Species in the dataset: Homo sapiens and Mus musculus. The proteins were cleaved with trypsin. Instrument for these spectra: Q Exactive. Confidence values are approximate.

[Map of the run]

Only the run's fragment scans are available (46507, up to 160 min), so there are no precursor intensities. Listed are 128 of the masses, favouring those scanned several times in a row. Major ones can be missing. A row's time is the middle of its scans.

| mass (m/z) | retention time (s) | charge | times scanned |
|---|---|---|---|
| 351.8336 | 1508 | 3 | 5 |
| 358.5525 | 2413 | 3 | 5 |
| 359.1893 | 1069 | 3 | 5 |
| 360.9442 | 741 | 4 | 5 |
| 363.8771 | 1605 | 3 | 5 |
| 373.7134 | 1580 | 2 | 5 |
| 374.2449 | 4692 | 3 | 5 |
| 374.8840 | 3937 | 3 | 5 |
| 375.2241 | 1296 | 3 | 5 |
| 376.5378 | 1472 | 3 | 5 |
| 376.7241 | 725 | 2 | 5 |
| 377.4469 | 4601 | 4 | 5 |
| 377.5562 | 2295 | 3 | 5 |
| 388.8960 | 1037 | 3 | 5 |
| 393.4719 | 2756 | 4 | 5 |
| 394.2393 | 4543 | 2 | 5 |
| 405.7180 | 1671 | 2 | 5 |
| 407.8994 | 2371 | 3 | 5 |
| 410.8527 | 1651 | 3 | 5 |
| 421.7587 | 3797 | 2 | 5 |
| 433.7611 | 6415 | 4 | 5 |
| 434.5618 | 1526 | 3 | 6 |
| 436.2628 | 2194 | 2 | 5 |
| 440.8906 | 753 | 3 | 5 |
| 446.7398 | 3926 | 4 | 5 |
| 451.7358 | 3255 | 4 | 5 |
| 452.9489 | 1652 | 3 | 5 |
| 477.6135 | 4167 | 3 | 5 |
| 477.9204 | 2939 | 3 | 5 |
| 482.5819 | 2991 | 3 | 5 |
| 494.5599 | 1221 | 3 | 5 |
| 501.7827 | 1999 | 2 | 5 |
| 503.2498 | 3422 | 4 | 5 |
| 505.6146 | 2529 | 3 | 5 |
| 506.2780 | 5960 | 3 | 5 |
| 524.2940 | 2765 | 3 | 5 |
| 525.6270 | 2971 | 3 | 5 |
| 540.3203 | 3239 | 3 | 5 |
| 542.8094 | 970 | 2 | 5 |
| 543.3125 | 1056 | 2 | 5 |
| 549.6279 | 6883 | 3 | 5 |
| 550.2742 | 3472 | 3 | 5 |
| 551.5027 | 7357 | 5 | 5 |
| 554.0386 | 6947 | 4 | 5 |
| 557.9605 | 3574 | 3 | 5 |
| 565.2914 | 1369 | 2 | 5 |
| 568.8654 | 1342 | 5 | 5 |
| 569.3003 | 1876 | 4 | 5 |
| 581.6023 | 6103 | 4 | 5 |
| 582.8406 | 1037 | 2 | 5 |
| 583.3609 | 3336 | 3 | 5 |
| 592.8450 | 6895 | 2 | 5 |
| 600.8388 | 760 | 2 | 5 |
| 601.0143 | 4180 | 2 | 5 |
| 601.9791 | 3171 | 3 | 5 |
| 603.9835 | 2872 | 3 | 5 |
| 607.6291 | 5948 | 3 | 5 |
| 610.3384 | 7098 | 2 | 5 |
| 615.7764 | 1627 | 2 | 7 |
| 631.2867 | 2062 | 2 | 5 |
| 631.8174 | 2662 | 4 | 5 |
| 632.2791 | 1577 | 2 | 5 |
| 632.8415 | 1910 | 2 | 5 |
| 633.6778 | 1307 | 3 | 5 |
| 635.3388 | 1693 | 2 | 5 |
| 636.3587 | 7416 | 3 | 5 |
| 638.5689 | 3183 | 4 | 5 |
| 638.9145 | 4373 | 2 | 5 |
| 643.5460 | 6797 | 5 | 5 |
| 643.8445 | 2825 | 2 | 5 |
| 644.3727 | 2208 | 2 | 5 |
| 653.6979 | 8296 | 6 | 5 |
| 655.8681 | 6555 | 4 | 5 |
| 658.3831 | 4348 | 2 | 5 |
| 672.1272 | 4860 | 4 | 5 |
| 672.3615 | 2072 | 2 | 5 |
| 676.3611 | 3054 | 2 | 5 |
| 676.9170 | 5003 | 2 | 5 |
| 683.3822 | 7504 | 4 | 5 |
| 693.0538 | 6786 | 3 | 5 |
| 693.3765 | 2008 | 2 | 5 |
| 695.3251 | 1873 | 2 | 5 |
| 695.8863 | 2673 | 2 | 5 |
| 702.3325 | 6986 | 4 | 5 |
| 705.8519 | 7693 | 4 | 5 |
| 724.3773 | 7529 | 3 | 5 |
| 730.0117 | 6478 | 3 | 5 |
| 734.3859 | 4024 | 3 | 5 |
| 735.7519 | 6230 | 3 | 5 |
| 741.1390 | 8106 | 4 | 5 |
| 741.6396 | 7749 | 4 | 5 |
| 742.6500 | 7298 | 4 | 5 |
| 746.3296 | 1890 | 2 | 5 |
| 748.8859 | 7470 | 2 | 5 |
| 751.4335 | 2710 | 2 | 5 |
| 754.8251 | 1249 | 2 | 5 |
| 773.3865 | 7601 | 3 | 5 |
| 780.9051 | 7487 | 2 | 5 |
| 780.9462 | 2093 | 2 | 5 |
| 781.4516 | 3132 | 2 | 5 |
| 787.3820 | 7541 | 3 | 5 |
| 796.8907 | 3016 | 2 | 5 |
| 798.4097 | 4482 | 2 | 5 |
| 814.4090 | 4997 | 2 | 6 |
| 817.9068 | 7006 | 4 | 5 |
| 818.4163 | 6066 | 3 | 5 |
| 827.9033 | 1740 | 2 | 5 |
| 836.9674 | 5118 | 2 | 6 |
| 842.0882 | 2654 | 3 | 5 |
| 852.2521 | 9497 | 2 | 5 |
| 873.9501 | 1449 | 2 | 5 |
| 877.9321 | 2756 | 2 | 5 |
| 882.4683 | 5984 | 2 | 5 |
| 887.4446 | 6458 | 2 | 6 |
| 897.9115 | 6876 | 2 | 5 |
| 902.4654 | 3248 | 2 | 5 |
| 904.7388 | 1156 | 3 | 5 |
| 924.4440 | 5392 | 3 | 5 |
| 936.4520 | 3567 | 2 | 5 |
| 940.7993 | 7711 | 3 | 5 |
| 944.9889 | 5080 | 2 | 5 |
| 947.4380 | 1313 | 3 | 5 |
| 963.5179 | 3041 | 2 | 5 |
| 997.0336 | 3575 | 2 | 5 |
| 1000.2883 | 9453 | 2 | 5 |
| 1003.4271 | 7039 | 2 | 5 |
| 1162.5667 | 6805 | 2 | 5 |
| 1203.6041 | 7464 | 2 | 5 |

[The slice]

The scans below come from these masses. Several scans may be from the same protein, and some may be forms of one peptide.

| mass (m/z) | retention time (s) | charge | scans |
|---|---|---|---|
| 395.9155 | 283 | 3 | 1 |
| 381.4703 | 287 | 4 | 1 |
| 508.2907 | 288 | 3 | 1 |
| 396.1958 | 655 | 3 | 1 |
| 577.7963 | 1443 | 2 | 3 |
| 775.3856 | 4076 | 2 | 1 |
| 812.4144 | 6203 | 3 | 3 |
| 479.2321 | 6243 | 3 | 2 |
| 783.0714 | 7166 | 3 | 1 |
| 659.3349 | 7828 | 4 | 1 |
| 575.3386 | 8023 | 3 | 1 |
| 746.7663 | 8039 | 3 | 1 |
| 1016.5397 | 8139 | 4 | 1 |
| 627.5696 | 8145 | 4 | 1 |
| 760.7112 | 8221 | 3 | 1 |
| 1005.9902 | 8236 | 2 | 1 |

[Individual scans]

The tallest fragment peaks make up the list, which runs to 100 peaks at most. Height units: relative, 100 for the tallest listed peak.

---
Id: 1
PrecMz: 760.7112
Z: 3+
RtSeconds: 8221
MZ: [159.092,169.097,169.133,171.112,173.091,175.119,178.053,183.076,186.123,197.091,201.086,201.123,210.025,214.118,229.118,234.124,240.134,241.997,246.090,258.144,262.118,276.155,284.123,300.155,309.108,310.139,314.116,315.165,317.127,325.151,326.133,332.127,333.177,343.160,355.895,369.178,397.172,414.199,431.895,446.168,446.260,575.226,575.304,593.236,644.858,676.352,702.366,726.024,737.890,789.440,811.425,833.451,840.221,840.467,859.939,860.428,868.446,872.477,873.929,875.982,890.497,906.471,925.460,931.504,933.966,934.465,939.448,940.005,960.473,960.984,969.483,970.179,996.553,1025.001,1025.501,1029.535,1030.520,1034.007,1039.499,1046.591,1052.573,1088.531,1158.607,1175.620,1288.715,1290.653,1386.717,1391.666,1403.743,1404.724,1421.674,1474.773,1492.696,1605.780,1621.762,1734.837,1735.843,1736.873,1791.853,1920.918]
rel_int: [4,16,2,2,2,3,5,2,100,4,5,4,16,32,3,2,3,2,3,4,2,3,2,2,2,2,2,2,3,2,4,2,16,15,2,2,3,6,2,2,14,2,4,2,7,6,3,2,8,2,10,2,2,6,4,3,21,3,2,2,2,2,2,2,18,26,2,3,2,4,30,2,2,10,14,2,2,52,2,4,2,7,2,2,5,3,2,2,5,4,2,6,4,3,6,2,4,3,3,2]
Putative peptide: NVEAMNFADIERTITELGEK (0.99)
Ions assigned: {"186.123": "a2", "1034.007": "y18^2", "214.118": "b2", "969.483": "y17^2", "934.465": "y16^2 13C", "868.446": "y15^2", "933.966": "y16^2", "333.177": "y3", "343.160": "b3", "1025.501": "y18-NH3^2", "446.260": "y4", "811.425": "y14^2", "1025.001": "y18-H2O^2", "737.890": "y13^2", "644.858": "y11^2", "676.352": "y6", "414.199": "b4", "1474.773": "y13", "1403.743": "y12", "1288.715": "y11", "201.086": "internal EA", "575.304": "y5", "197.091": "b2-NH3", "258.144": "y2-H2O", "326.133": "b3-NH3", "1046.591": "y9", "201.123": "internal VE-CO", "859.939": "y15-NH3^2", "276.155": "y2", "246.090": "internal MN", "229.118": "internal VE", "702.366": "y12^2", "317.127": "internal AMN", "397.172": "b4-NH3", "872.477": "y8-H2O", "300.155": "internal VEA", "1920.918": "y17-NH3", "183.076": "internal EA-H2O", "262.118": "internal NF", "1175.620": "y10", "315.165": "a3", "446.168": "internal EAMN", "314.116": "internal EAM-H2O", "332.127": "internal EAM", "171.112": "internal LG", "234.124": "internal NF-CO", "173.091": "internal EA-CO", "1386.717": "y12-NH3", "325.151": "b3-H2O", "789.440": "y7", "925.460": "y16-NH3^2", "960.473": "y17-H2O^2", "1158.607": "y10-NH3"}

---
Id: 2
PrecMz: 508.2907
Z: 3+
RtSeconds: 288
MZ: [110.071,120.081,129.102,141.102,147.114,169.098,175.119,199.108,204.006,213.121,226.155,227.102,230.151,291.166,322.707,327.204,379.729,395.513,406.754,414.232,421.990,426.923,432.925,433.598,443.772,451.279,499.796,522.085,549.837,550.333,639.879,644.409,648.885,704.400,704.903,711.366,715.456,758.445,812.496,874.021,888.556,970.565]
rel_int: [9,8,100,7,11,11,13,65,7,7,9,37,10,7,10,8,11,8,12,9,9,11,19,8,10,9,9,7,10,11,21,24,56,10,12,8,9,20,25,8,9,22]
Putative peptide: PEPTKSAPAPKKGSK (0.99)
Ions assigned: {"129.102": "y1-H2O", "199.108": "a2", "648.885": "y13^2", "227.102": "b2", "812.496": "y8", "644.409": "y6", "970.565": "y10", "639.879": "y13-H2O^2", "432.925": "y13^3", "704.903": "y14-H2O^2 13C", "406.754": "y8^2", "147.114": "y1", "169.098": "internal AP", "704.400": "y14-H2O^2", "230.151": "internal TK", "322.707": "y6^2", "549.837": "y11^2", "226.155": "internal PK", "414.232": "internal PTKS", "711.366": "b7", "327.204": "internal PTK", "291.166": "y3", "141.102": "internal AP-CO"}

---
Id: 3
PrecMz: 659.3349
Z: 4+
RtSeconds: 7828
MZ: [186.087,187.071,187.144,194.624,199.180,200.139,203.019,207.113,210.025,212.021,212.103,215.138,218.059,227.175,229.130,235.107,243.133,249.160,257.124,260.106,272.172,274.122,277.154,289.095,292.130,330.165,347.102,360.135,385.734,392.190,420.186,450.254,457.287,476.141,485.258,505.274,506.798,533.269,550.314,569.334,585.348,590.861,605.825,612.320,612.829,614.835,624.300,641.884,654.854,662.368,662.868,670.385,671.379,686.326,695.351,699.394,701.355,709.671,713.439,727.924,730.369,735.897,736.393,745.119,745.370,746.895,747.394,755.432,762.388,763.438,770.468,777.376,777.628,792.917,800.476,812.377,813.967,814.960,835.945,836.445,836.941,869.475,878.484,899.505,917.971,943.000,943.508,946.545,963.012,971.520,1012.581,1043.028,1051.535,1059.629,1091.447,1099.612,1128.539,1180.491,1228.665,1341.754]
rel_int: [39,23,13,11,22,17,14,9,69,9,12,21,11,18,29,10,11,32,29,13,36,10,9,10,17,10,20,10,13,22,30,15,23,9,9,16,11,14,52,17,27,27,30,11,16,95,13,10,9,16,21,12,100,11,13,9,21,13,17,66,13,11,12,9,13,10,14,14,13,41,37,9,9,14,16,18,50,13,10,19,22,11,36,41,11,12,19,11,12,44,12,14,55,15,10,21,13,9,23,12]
Putative peptide: GAGAYIC(cam)GEETALIESIEGKQGKPR (0.99)
Ions assigned: {"671.379": "y12^2", "614.835": "y11^2", "727.924": "y13^2", "1051.535": "y19^2", "550.314": "y10^2", "813.967": "y15^2", "971.520": "y18^2", "763.438": "y14^2", "899.505": "y8", "186.087": "b3", "770.468": "y7", "878.484": "y16^2", "272.172": "y2", "249.160": "internal YI-CO", "420.186": "b5", "605.825": "y11-H2O^2", "229.130": "a4", "257.124": "b4", "585.348": "y5", "457.287": "y4", "187.071": "internal GE", "1228.665": "y11", "199.180": "internal LI-CO", "392.190": "a5", "215.138": "internal IE-CO", "1099.612": "y10", "701.355": "y19^3", "662.868": "y12-NH3^2", "347.102": "internal C(cam)GE", "943.508": "y17^2 13C", "227.175": "internal LI", "292.130": "internal GAY", "713.439": "y6", "505.274": "a6", "662.368": "y12-H2O^2", "450.254": "y8^2", "533.269": "b6", "1043.028": "y19-NH3^2", "385.734": "y7^2", "963.012": "y18-NH3^2", "943.000": "y17^2", "1341.754": "y12", "1012.581": "y9", "869.475": "y16-H2O^2", "506.798": "y9^2", "218.059": "internal C(cam)G", "243.133": "internal IE", "274.122": "internal IC(cam)", "235.107": "internal AY", "330.165": "internal IES", "1091.447": "b11-H2O", "1180.491": "b12", "476.141": "internal C(cam)GEE", "277.154": "internal YI", "207.113": "internal AY-CO"}

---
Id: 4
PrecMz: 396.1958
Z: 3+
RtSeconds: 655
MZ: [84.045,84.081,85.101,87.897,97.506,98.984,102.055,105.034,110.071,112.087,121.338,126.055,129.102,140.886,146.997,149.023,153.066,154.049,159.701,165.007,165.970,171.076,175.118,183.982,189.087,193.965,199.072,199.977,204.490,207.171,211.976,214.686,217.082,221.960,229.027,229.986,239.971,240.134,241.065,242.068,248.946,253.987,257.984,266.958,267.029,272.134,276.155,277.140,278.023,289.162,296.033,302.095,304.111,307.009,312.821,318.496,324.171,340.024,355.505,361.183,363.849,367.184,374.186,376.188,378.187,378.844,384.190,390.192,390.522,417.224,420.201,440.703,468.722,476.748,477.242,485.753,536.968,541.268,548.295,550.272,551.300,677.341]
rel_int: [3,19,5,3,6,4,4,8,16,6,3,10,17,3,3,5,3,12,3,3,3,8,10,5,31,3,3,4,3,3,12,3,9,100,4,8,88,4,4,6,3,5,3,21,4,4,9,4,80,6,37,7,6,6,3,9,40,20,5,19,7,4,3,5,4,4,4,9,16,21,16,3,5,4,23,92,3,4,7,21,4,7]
Putative peptide: SEHREKMNR (0.99)
Ions assigned: {"485.753": "y7^2", "324.171": "y7^3", "189.087": "a2", "477.242": "y7-NH3^2", "550.272": "y8^2", "417.224": "y6^2", "84.081": "immonium K-NH3", "390.522": "precursor-NH3^3", "110.071": "immonium H", "420.201": "y3", "175.118": "y1", "390.192": "precursor-H2O^3", "217.082": "b2", "548.295": "y4", "677.341": "y5", "112.087": "immonium R-NH3", "289.162": "y2", "541.268": "y8-H2O^2", "551.300": "internal HREK", "367.184": "y8^3", "476.748": "y7-H2O^2", "384.190": "b6^2", "102.055": "immonium E", "272.134": "y2-NH3", "199.072": "b2-H2O", "84.045": "immonium E-H2O", "440.703": "b7-H2O^2", "374.186": "internal KMN"}

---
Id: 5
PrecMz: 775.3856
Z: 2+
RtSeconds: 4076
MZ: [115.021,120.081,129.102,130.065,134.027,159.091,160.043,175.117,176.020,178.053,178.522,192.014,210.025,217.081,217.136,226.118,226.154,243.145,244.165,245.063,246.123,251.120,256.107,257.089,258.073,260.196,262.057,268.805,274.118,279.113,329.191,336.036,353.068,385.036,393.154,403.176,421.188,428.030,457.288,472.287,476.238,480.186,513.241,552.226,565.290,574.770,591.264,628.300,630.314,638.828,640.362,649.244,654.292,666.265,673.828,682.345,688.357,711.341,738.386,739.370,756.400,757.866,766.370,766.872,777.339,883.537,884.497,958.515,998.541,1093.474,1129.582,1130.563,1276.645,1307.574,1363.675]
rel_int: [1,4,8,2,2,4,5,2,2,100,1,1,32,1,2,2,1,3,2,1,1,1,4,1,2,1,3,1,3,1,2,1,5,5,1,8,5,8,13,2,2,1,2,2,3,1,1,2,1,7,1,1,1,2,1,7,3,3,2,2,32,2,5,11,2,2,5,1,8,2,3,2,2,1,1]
Putative peptide: WSFMNKPSDGRPK (0.99)
Ions assigned: {"756.400": "y7", "457.288": "y4", "766.872": "precursor-NH3^2", "998.541": "y9", "403.176": "b3-H2O", "129.102": "y1-H2O", "638.828": "y11^2", "682.345": "y12^2", "766.370": "precursor-H2O^2", "421.188": "b3", "884.497": "y8", "120.081": "immonium F", "256.107": "b2-H2O", "159.091": "immonium W", "1129.582": "y10", "274.118": "b2", "565.290": "y10^2", "513.241": "internal PSDGR", "738.386": "y7-H2O", "739.370": "y7-NH3", "777.339": "b6-NH3", "1093.474": "b9", "1276.645": "y11", "244.165": "y2", "552.226": "b4", "666.265": "b5", "649.244": "b5-NH3", "1363.675": "y12", "673.828": "y12-NH3^2", "630.314": "y11-NH3^2", "226.154": "y2-H2O", "246.123": "a2"}

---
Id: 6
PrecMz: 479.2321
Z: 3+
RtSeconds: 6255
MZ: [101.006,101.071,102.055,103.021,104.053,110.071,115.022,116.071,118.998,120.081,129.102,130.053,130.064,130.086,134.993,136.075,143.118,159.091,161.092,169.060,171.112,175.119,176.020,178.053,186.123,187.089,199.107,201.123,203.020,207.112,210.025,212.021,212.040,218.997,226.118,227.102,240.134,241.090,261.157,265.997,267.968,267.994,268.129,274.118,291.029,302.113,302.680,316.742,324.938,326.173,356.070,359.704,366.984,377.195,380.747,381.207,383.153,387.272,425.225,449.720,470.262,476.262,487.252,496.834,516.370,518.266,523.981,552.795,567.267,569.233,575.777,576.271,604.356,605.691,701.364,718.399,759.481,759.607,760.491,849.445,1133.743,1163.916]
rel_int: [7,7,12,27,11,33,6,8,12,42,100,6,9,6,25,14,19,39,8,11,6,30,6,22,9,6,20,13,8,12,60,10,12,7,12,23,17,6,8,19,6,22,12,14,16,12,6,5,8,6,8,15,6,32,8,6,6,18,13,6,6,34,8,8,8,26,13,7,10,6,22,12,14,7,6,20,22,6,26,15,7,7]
Putative peptide: EGVDWMNKVMAR (0.99)
Ions assigned: {"159.091": "immonium W", "476.262": "y4", "377.195": "y3", "175.119": "y1", "518.266": "y8^2", "575.777": "y9^2", "718.399": "y6", "849.445": "y7", "359.704": "y6^2", "604.356": "y5", "425.225": "y7^2", "102.055": "a1", "268.129": "b3-H2O", "104.053": "immonium M", "169.060": "b2-H2O", "567.267": "y9-NH3^2", "701.364": "y6-NH3", "302.680": "y5^2", "569.233": "b5-H2O", "383.153": "b4-H2O"}

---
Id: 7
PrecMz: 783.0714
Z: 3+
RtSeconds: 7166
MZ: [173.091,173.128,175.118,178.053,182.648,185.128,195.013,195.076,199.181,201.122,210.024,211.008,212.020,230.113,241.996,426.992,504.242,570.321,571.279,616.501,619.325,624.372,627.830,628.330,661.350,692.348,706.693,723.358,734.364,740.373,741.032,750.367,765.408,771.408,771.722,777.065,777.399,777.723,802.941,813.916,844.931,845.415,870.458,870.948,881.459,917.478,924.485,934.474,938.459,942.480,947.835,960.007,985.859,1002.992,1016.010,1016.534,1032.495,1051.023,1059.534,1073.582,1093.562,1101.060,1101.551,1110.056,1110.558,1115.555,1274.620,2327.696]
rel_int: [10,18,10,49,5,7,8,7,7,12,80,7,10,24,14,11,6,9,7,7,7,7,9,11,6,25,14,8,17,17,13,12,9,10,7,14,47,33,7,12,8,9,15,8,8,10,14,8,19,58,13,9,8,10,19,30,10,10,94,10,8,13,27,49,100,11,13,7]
Putative peptide: KTSFGSLKDEDRIFTNLYGR (0.99)
Ions assigned: {"1110.558": "y19^2 13C", "1059.534": "y18^2", "942.480": "y16^2", "1110.056": "y19^2", "777.399": "precursor-NH3^3", "1101.551": "y19-NH3^2", "692.348": "y11^2", "1016.010": "y17^2", "740.373": "y19^3", "870.458": "y7", "777.065": "precursor-H2O^3", "706.693": "y18^3", "1101.060": "y19-H2O^2", "813.916": "y13^2", "628.330": "y10^2 13C", "175.118": "y1", "1051.023": "y18-NH3^2", "627.830": "y10^2", "570.321": "y9^2", "1093.562": "b10", "619.325": "y10-NH3^2", "504.242": "b5-NH3"}

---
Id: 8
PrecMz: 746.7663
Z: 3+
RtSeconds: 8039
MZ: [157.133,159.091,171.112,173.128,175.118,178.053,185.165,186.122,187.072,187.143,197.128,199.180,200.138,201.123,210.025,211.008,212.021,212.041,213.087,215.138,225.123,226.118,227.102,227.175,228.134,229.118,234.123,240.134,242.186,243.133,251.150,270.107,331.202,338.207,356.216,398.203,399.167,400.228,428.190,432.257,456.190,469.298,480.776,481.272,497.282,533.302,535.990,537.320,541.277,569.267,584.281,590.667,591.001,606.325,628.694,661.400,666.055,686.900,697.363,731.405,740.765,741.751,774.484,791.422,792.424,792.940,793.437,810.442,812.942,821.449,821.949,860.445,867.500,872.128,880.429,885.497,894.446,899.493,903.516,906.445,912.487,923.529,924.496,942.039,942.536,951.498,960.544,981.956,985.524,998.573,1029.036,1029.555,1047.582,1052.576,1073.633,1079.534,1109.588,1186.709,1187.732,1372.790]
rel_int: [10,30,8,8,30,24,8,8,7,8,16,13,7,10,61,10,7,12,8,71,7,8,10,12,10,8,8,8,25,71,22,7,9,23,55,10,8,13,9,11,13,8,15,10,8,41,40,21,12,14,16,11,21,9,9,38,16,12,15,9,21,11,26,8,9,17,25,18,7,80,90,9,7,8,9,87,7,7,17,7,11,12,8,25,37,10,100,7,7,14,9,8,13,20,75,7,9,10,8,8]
Putative peptide: EILLKGPDWILGEIKTSGLR (0.99)
Ions assigned: {"960.544": "y9", "821.949": "y15^2 13C", "885.497": "y16^2", "821.449": "y15^2", "1073.633": "y10", "215.138": "a2", "243.133": "b2", "356.216": "b3", "533.302": "y5", "661.400": "y6", "942.536": "y9-H2O", "159.091": "immonium W", "175.118": "y1", "774.484": "y7", "942.039": "y17^2", "793.437": "y14^2 13C", "242.186": "internal LK", "338.207": "b3-H2O", "537.320": "y10^2", "740.765": "precursor-H2O^3", "1052.576": "b9", "903.516": "y8", "792.940": "y14^2", "666.055": "y18^3", "480.776": "y9^2", "998.573": "y18^2", "199.180": "internal IL-CO", "227.175": "internal IL", "686.900": "y12^2", "432.257": "y4", "1186.709": "y11", "398.203": "internal KGPD", "331.202": "y6^2", "186.122": "internal KG", "1372.790": "y12", "213.087": "internal PD", "171.112": "internal LG", "399.167": "internal PDW", "469.298": "b4", "187.072": "internal GE", "270.107": "internal GPD", "812.942": "y15-NH3^2", "225.123": "b2-H2O"}

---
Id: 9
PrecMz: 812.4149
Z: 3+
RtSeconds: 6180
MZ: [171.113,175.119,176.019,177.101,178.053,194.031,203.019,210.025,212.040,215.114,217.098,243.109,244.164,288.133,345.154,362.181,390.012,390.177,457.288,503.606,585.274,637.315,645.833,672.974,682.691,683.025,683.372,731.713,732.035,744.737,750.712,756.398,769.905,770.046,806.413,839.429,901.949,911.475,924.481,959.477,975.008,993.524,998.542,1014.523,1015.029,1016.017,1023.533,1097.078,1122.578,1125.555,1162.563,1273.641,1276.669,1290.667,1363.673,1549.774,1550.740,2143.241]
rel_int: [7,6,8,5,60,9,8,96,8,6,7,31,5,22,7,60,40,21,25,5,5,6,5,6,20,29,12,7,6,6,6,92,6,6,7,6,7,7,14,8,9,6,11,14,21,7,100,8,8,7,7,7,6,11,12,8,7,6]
Against scan 5, the neutral mass is about 885.47 Da heavier. Shared peaks include that scan's y2, y4, y7, y9 and y12.
Putative peptide: GGAGFPTGLKWSFMNKPSDGRPK (0.99)
Ions assigned: {"1023.533": "y18^2", "756.398": "y7", "362.181": "a5", "243.109": "b4", "457.288": "y4", "1015.029": "y18-NH3^2", "390.177": "b5", "1014.523": "y18-H2O^2", "924.481": "y16^2", "1363.673": "y12", "998.542": "y9", "975.008": "y17^2", "1097.078": "y19^2", "1549.774": "y13", "171.113": "internal GL", "806.413": "precursor-H2O^3", "839.429": "y14^2", "215.114": "a4", "244.164": "y2"}

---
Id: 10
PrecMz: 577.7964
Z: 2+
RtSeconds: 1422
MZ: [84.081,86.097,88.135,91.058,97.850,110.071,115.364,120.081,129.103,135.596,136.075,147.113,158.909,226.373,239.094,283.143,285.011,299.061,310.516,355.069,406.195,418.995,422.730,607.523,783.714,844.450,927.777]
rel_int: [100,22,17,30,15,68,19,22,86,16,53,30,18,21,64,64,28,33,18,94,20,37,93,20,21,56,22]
Putative peptide: unknown

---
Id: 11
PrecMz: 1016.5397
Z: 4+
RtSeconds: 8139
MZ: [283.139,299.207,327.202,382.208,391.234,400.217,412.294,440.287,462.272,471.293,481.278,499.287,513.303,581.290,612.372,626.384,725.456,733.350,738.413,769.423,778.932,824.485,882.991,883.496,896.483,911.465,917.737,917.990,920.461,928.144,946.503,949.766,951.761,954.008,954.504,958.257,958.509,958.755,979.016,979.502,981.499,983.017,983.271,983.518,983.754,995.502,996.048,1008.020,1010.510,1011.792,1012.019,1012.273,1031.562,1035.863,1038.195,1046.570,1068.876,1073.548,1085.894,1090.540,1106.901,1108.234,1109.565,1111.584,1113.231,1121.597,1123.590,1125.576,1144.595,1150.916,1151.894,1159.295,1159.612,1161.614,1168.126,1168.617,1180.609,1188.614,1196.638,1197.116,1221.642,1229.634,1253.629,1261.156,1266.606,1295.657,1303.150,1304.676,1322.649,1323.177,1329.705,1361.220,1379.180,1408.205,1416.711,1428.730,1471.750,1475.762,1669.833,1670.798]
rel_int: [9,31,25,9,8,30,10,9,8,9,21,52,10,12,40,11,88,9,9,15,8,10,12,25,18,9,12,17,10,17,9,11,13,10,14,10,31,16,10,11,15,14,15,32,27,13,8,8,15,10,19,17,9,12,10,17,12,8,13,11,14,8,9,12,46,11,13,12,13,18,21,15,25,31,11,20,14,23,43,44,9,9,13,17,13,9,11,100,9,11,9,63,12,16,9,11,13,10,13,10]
Putative peptide: QDDRPPLTSLLSKPAVPTVASSTDMLHSKLSQLRESR as its M+2 isotope (0.25); or QDDRPPLTSLLSKPAVPTVASSTDMLHSKLSQ(deam)LRESR as its M+1 isotope (0.15); or none of these (0.60)
Ions assigned, assuming the first: {"1304.676": "b25^2", "1361.220": "b26^2", "1010.510": "b9", "1123.590": "b10", "979.502": "y17-NH3^2", "979.016": "y17-H2O^2", "1011.792": "precursor-NH3^4", "1221.642": "y22^2", "1295.657": "b25-H2O^2"}

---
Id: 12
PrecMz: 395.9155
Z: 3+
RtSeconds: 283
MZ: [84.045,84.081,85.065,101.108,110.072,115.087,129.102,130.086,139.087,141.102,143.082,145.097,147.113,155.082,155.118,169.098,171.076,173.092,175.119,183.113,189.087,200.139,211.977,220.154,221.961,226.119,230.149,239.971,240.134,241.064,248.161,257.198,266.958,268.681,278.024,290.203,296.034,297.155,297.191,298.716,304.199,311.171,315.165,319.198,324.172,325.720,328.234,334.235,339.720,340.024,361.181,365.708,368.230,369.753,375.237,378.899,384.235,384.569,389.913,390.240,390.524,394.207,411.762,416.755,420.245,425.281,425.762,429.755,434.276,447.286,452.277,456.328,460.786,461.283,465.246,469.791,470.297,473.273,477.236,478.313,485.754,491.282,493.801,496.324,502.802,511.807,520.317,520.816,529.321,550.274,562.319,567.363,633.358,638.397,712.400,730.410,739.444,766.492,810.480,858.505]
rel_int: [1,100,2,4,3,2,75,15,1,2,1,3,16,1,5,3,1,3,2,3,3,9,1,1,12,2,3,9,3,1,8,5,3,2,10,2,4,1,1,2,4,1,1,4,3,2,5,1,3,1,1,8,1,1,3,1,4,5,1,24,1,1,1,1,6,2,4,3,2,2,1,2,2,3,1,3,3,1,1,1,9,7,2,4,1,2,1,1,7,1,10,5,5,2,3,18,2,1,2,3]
Putative peptide: KAKAPGLSSKAK (0.98)
Ions assigned: {"84.081": "immonium K-NH3", "129.102": "y1-H2O", "390.240": "precursor-NH3^3", "147.113": "y1", "130.086": "y1-NH3", "200.139": "b2", "529.321": "y11^2", "328.234": "b3", "496.324": "b5", "101.108": "a1", "183.113": "b2-NH3", "858.505": "y9", "429.755": "y9^2", "493.801": "y10^2", "511.807": "b11-NH3^2", "389.913": "precursor-H2O^3", "478.313": "b5-H2O", "368.230": "b8-H2O^2"}

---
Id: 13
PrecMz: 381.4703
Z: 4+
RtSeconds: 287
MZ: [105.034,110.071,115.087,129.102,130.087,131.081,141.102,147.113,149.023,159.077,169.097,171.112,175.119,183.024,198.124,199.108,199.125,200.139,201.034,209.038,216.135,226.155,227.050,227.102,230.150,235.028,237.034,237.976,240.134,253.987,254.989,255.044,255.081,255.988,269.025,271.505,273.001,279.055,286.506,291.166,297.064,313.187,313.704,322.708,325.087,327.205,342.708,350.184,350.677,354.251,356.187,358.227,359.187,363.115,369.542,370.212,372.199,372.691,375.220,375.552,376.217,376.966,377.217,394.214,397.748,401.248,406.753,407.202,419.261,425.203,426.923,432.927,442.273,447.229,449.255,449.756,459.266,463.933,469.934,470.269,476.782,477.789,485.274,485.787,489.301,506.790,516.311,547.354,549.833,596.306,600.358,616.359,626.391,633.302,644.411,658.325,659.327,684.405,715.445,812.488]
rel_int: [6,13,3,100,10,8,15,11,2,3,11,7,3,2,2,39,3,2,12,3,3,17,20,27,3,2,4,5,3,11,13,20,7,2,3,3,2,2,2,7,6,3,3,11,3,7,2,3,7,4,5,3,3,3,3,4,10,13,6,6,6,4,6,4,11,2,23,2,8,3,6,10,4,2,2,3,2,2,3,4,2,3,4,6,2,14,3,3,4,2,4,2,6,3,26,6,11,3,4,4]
Same neutral mass as scan 2, in a different charge state and at about the same time. Recurring here: scan 2's b2, y1, y3, y6, y6^2, y8^2, y11^2 and y13^3.
Putative peptide: PEPTKSAPAPKKGSK (0.99)
Ions assigned: {"129.102": "y1-H2O", "199.108": "a2", "227.102": "b2", "644.411": "y6", "406.753": "y8^2", "147.113": "y1", "397.748": "y8-H2O^2", "322.708": "y6^2", "432.927": "y13^3", "130.087": "y1-NH3", "419.261": "y4", "291.166": "y3", "327.205": "internal PTK", "377.217": "precursor-NH3^4", "485.787": "y10^2", "356.187": "b7^2", "376.966": "precursor-H2O^4", "485.274": "internal PTKSA", "715.445": "y7", "354.251": "internal PKK", "442.273": "y9^2", "549.833": "y11^2", "600.358": "y12^2", "358.227": "y7^2", "547.354": "y5", "216.135": "y2-H2O", "271.505": "y8^3", "313.704": "y6-H2O^2", "240.134": "internal APA", "425.203": "b4", "476.782": "y10-H2O^2", "401.248": "y4-H2O"}

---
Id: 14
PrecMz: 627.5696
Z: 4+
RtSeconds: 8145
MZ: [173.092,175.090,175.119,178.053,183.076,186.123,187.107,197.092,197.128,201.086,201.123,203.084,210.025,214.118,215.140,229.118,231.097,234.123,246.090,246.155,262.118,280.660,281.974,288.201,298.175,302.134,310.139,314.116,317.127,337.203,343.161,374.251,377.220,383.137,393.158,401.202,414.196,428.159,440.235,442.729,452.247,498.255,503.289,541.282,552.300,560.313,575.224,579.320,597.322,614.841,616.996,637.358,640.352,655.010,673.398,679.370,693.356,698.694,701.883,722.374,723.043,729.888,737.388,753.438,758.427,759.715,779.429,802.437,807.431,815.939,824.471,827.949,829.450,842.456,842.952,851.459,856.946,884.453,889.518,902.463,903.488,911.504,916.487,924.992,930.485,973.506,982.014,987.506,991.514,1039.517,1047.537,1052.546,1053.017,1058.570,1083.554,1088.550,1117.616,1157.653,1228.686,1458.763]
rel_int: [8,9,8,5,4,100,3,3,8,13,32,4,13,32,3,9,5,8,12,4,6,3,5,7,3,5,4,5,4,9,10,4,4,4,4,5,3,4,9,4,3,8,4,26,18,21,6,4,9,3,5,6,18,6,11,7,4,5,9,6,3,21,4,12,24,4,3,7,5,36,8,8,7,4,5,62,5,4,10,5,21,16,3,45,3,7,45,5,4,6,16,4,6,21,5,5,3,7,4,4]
Compared with scan 1, this peptide measures about 227.14 Da heavier. Recurring here: scan 1's b2, b3 and b4. Moved by the same mass: scan 1's y2 to 503.289 (y4 here), y3 to 560.313 (y5 here), y4 to 673.398 (y6 here), y5 to 802.437 (y7 here), y6 to 903.488 (y8 here).
Putative peptide: NVEAMNFADIERTITELGEKAR (0.99)
Ions assigned: {"186.123": "a2", "851.459": "y15^2", "924.992": "y16^2", "982.014": "y17^2", "815.939": "y14^2", "214.118": "b2", "758.427": "y13^2", "560.313": "y5", "903.488": "y8", "1047.537": "y18^2", "201.086": "internal EA", "246.090": "internal MN", "673.398": "y6", "343.161": "b3", "175.090": "internal AM-CO", "701.883": "y12^2", "337.203": "y6^2", "197.128": "internal TI-H2O", "173.092": "internal EA-CO", "175.119": "y1", "234.123": "internal NF-CO", "802.437": "y7", "973.506": "y17-NH3^2", "655.010": "y17^3", "637.358": "y11^2", "262.118": "internal NF", "722.374": "y19^3", "698.694": "y18^3", "231.097": "internal TE", "807.431": "y14-NH3^2", "842.952": "y15-NH3^2", "616.996": "y16^3", "401.202": "internal TELG", "203.084": "internal AM", "374.251": "y3", "842.456": "y15-H2O^2", "393.158": "internal MNF", "503.289": "y4", "317.127": "internal AMN", "246.155": "y2", "183.076": "internal EA-H2O", "916.487": "y16-NH3^2", "280.660": "y5^2", "414.196": "b4", "197.092": "b2-NH3", "1117.616": "y10", "452.247": "y8^2", "215.140": "internal TI"}
Probable second peptide in the scan: DLPVTEAVFSALVTGHAR, 3+, precursor 628.34. Ions: b2 229.118, y4 440.235, y5 541.282, y6 640.352, y7 753.438, y8 824.471, y9 911.504, y10 1058.570, y14 1458.763

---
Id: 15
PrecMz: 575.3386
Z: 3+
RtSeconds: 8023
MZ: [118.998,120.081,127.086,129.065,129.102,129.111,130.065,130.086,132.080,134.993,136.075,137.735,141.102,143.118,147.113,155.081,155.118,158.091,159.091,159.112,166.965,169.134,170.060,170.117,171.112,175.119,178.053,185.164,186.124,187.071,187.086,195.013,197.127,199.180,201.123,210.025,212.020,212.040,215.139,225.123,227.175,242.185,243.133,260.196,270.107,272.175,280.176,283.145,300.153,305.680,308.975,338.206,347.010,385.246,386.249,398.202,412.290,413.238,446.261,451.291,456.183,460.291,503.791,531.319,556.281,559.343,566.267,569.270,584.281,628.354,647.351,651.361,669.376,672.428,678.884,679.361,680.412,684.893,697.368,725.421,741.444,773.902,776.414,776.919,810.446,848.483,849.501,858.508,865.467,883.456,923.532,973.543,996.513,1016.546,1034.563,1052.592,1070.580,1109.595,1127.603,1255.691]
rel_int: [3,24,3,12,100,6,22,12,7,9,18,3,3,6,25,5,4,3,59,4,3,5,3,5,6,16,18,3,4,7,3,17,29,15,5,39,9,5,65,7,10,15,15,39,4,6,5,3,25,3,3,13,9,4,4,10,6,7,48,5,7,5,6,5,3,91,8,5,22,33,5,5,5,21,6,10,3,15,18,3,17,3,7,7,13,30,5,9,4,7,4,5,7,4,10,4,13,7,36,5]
Compared with scan 8, this peptide measures about 514.28 Da lighter. The peaks in common include that scan's b2 and b9. Shifted by that mass, divided by the ion's charge: that scan's y6 to 147.113 (y1 here), y7 to 260.196 (y2 here), y9 to 446.261 (y4 here), y10 to 559.343 (y5 here), y10^2 to 280.176 (y5^2 here).
Putative peptide: EILLKGPDWILGEIK (0.99)
Ions assigned: {"129.102": "y1-H2O", "559.343": "y5", "215.139": "a2", "159.091": "immonium W", "446.261": "y4", "260.196": "y2", "1127.603": "y10", "628.354": "y11^2", "848.483": "b8-H2O", "147.113": "y1", "300.153": "internal LGE", "672.428": "y6", "741.444": "y13^2", "684.893": "y12^2", "243.133": "b2", "199.180": "internal IL-CO", "242.185": "y2-H2O", "1070.580": "y9", "338.206": "b3-H2O", "130.086": "y1-NH3", "1034.563": "b9-H2O", "227.175": "internal IL", "398.202": "internal KGPD", "858.508": "y7", "456.183": "internal GPDW", "1109.595": "y10-H2O", "413.238": "internal ILGE", "187.071": "internal GE", "225.123": "b2-H2O", "171.112": "internal LG", "412.290": "internal LLKG", "143.118": "internal LG-CO", "973.543": "y8", "1255.691": "y11", "280.176": "y5^2", "451.291": "b4-H2O", "155.081": "internal GP", "270.107": "internal GPD", "186.124": "internal KG", "1052.592": "b9", "127.086": "internal GP-CO"}

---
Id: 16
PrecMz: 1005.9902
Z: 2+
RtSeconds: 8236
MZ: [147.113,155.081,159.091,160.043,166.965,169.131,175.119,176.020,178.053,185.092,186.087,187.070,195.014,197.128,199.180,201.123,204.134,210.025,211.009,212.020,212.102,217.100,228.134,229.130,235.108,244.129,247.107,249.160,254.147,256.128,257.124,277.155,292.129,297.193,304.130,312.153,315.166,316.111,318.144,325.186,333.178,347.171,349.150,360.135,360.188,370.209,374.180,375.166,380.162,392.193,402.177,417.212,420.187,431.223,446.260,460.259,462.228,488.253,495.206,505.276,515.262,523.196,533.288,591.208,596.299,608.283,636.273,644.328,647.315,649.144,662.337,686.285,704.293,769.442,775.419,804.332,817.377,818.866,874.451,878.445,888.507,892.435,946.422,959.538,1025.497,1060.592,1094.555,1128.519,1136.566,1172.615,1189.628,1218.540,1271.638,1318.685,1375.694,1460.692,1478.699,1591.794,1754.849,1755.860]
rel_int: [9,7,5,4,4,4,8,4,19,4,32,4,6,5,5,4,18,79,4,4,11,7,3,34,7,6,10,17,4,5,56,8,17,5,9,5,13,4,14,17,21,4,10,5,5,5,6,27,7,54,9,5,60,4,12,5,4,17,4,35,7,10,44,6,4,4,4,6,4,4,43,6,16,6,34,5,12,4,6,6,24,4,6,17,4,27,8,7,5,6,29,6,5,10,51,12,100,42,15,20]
Against scan 3, this peptide measures about 623.34 Da lighter. Shared peaks include scan 3's b3, b4 and b5.
Putative peptide: GAGAYICGEETALIESIEGK (0.99)
Ions assigned: {"420.187": "b5", "257.124": "b4", "392.193": "a5", "1375.694": "y13", "533.288": "y5", "662.337": "y6", "1591.794": "y15", "229.130": "a4", "775.419": "y7", "186.087": "b3", "1189.628": "y11", "1060.592": "y10", "888.507": "y8", "333.178": "y3", "1755.860": "y16 13C", "204.134": "y2", "959.538": "y9", "249.160": "internal YI-CO", "292.129": "internal GAY", "1754.849": "y16", "315.166": "y3-H2O", "446.260": "y4", "1318.685": "y12", "402.177": "b5-H2O", "147.113": "y1", "277.155": "internal YI", "217.100": "internal IC", "515.262": "b6-H2O", "235.108": "internal AY", "380.162": "internal YIC", "644.328": "y6-H2O", "1218.540": "b13-H2O", "1172.615": "y11-NH3", "804.332": "b9-H2O", "187.070": "internal GE", "201.123": "internal SI", "316.111": "internal GEE"}

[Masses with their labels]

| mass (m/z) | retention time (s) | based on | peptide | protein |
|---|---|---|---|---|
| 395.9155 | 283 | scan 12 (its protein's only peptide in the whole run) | KAKAPGLSSKAK | CKAP5 (rests on one peptide) |
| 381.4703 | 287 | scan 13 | PEPTKSAPAPKKGSK | H2BC5 |
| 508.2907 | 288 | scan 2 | PEPTKSAPAPKKGSK | H2BC5 |
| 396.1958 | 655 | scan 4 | SEHREKMNR | DLST |
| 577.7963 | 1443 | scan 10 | no label | - |
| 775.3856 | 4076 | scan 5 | WSFMNKPSDGRPK | NDUFV1 |
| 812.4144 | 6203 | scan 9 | GGAGFPTGLKWSFMNKPSDGRPK | NDUFV1 |
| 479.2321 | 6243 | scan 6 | EGVDWMNKVMAR | NDUFV1 |
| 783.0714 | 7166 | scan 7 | KTSFGSLKDEDRIFTNLYGR | NDUFV1 |
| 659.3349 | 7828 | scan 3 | GAGAYIC(cam)GEETALIESIEGKQGKPR | NDUFV1 |
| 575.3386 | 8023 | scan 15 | EILLKGPDWILGEIK | NDUFV1 |
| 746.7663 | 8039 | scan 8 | EILLKGPDWILGEIKTSGLR | NDUFV1 |
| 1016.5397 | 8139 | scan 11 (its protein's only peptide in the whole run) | QDDRPPLTSLLSKPAVPTVASSTDMLHSKLSQLRESR as its M+2 isotope (only a guess) | CKAP5, if the peptide is right (rests on one peptide) |
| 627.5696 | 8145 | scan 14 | NVEAMNFADIERTITELGEKAR | DLST |
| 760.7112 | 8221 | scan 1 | NVEAMNFADIERTITELGEK | DLST |
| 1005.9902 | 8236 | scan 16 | GAGAYICGEETALIESIEGK | NDUFV1 |

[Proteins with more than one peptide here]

- Scans 1, 4 and 14: 3 peptides of Dihydrolipoyllysine-residue succinyltransferase component of 2-oxoglutarate dehydrogenase complex, mitochondrial (DLST, P36957). These scans cover residues 221-229 and 334-355 of its 453 residues.
- Scans 3, 5, 6, 7, 8, 9, 15 and 16: 8 peptides of NADH dehydrogenase [ubiquinone] flavoprotein 1, mitochondrial (NDUFV1, P49821). These scans cover residues 29-48, 67-86, 89-111, 200-224 and 387-398 of its 464 residues.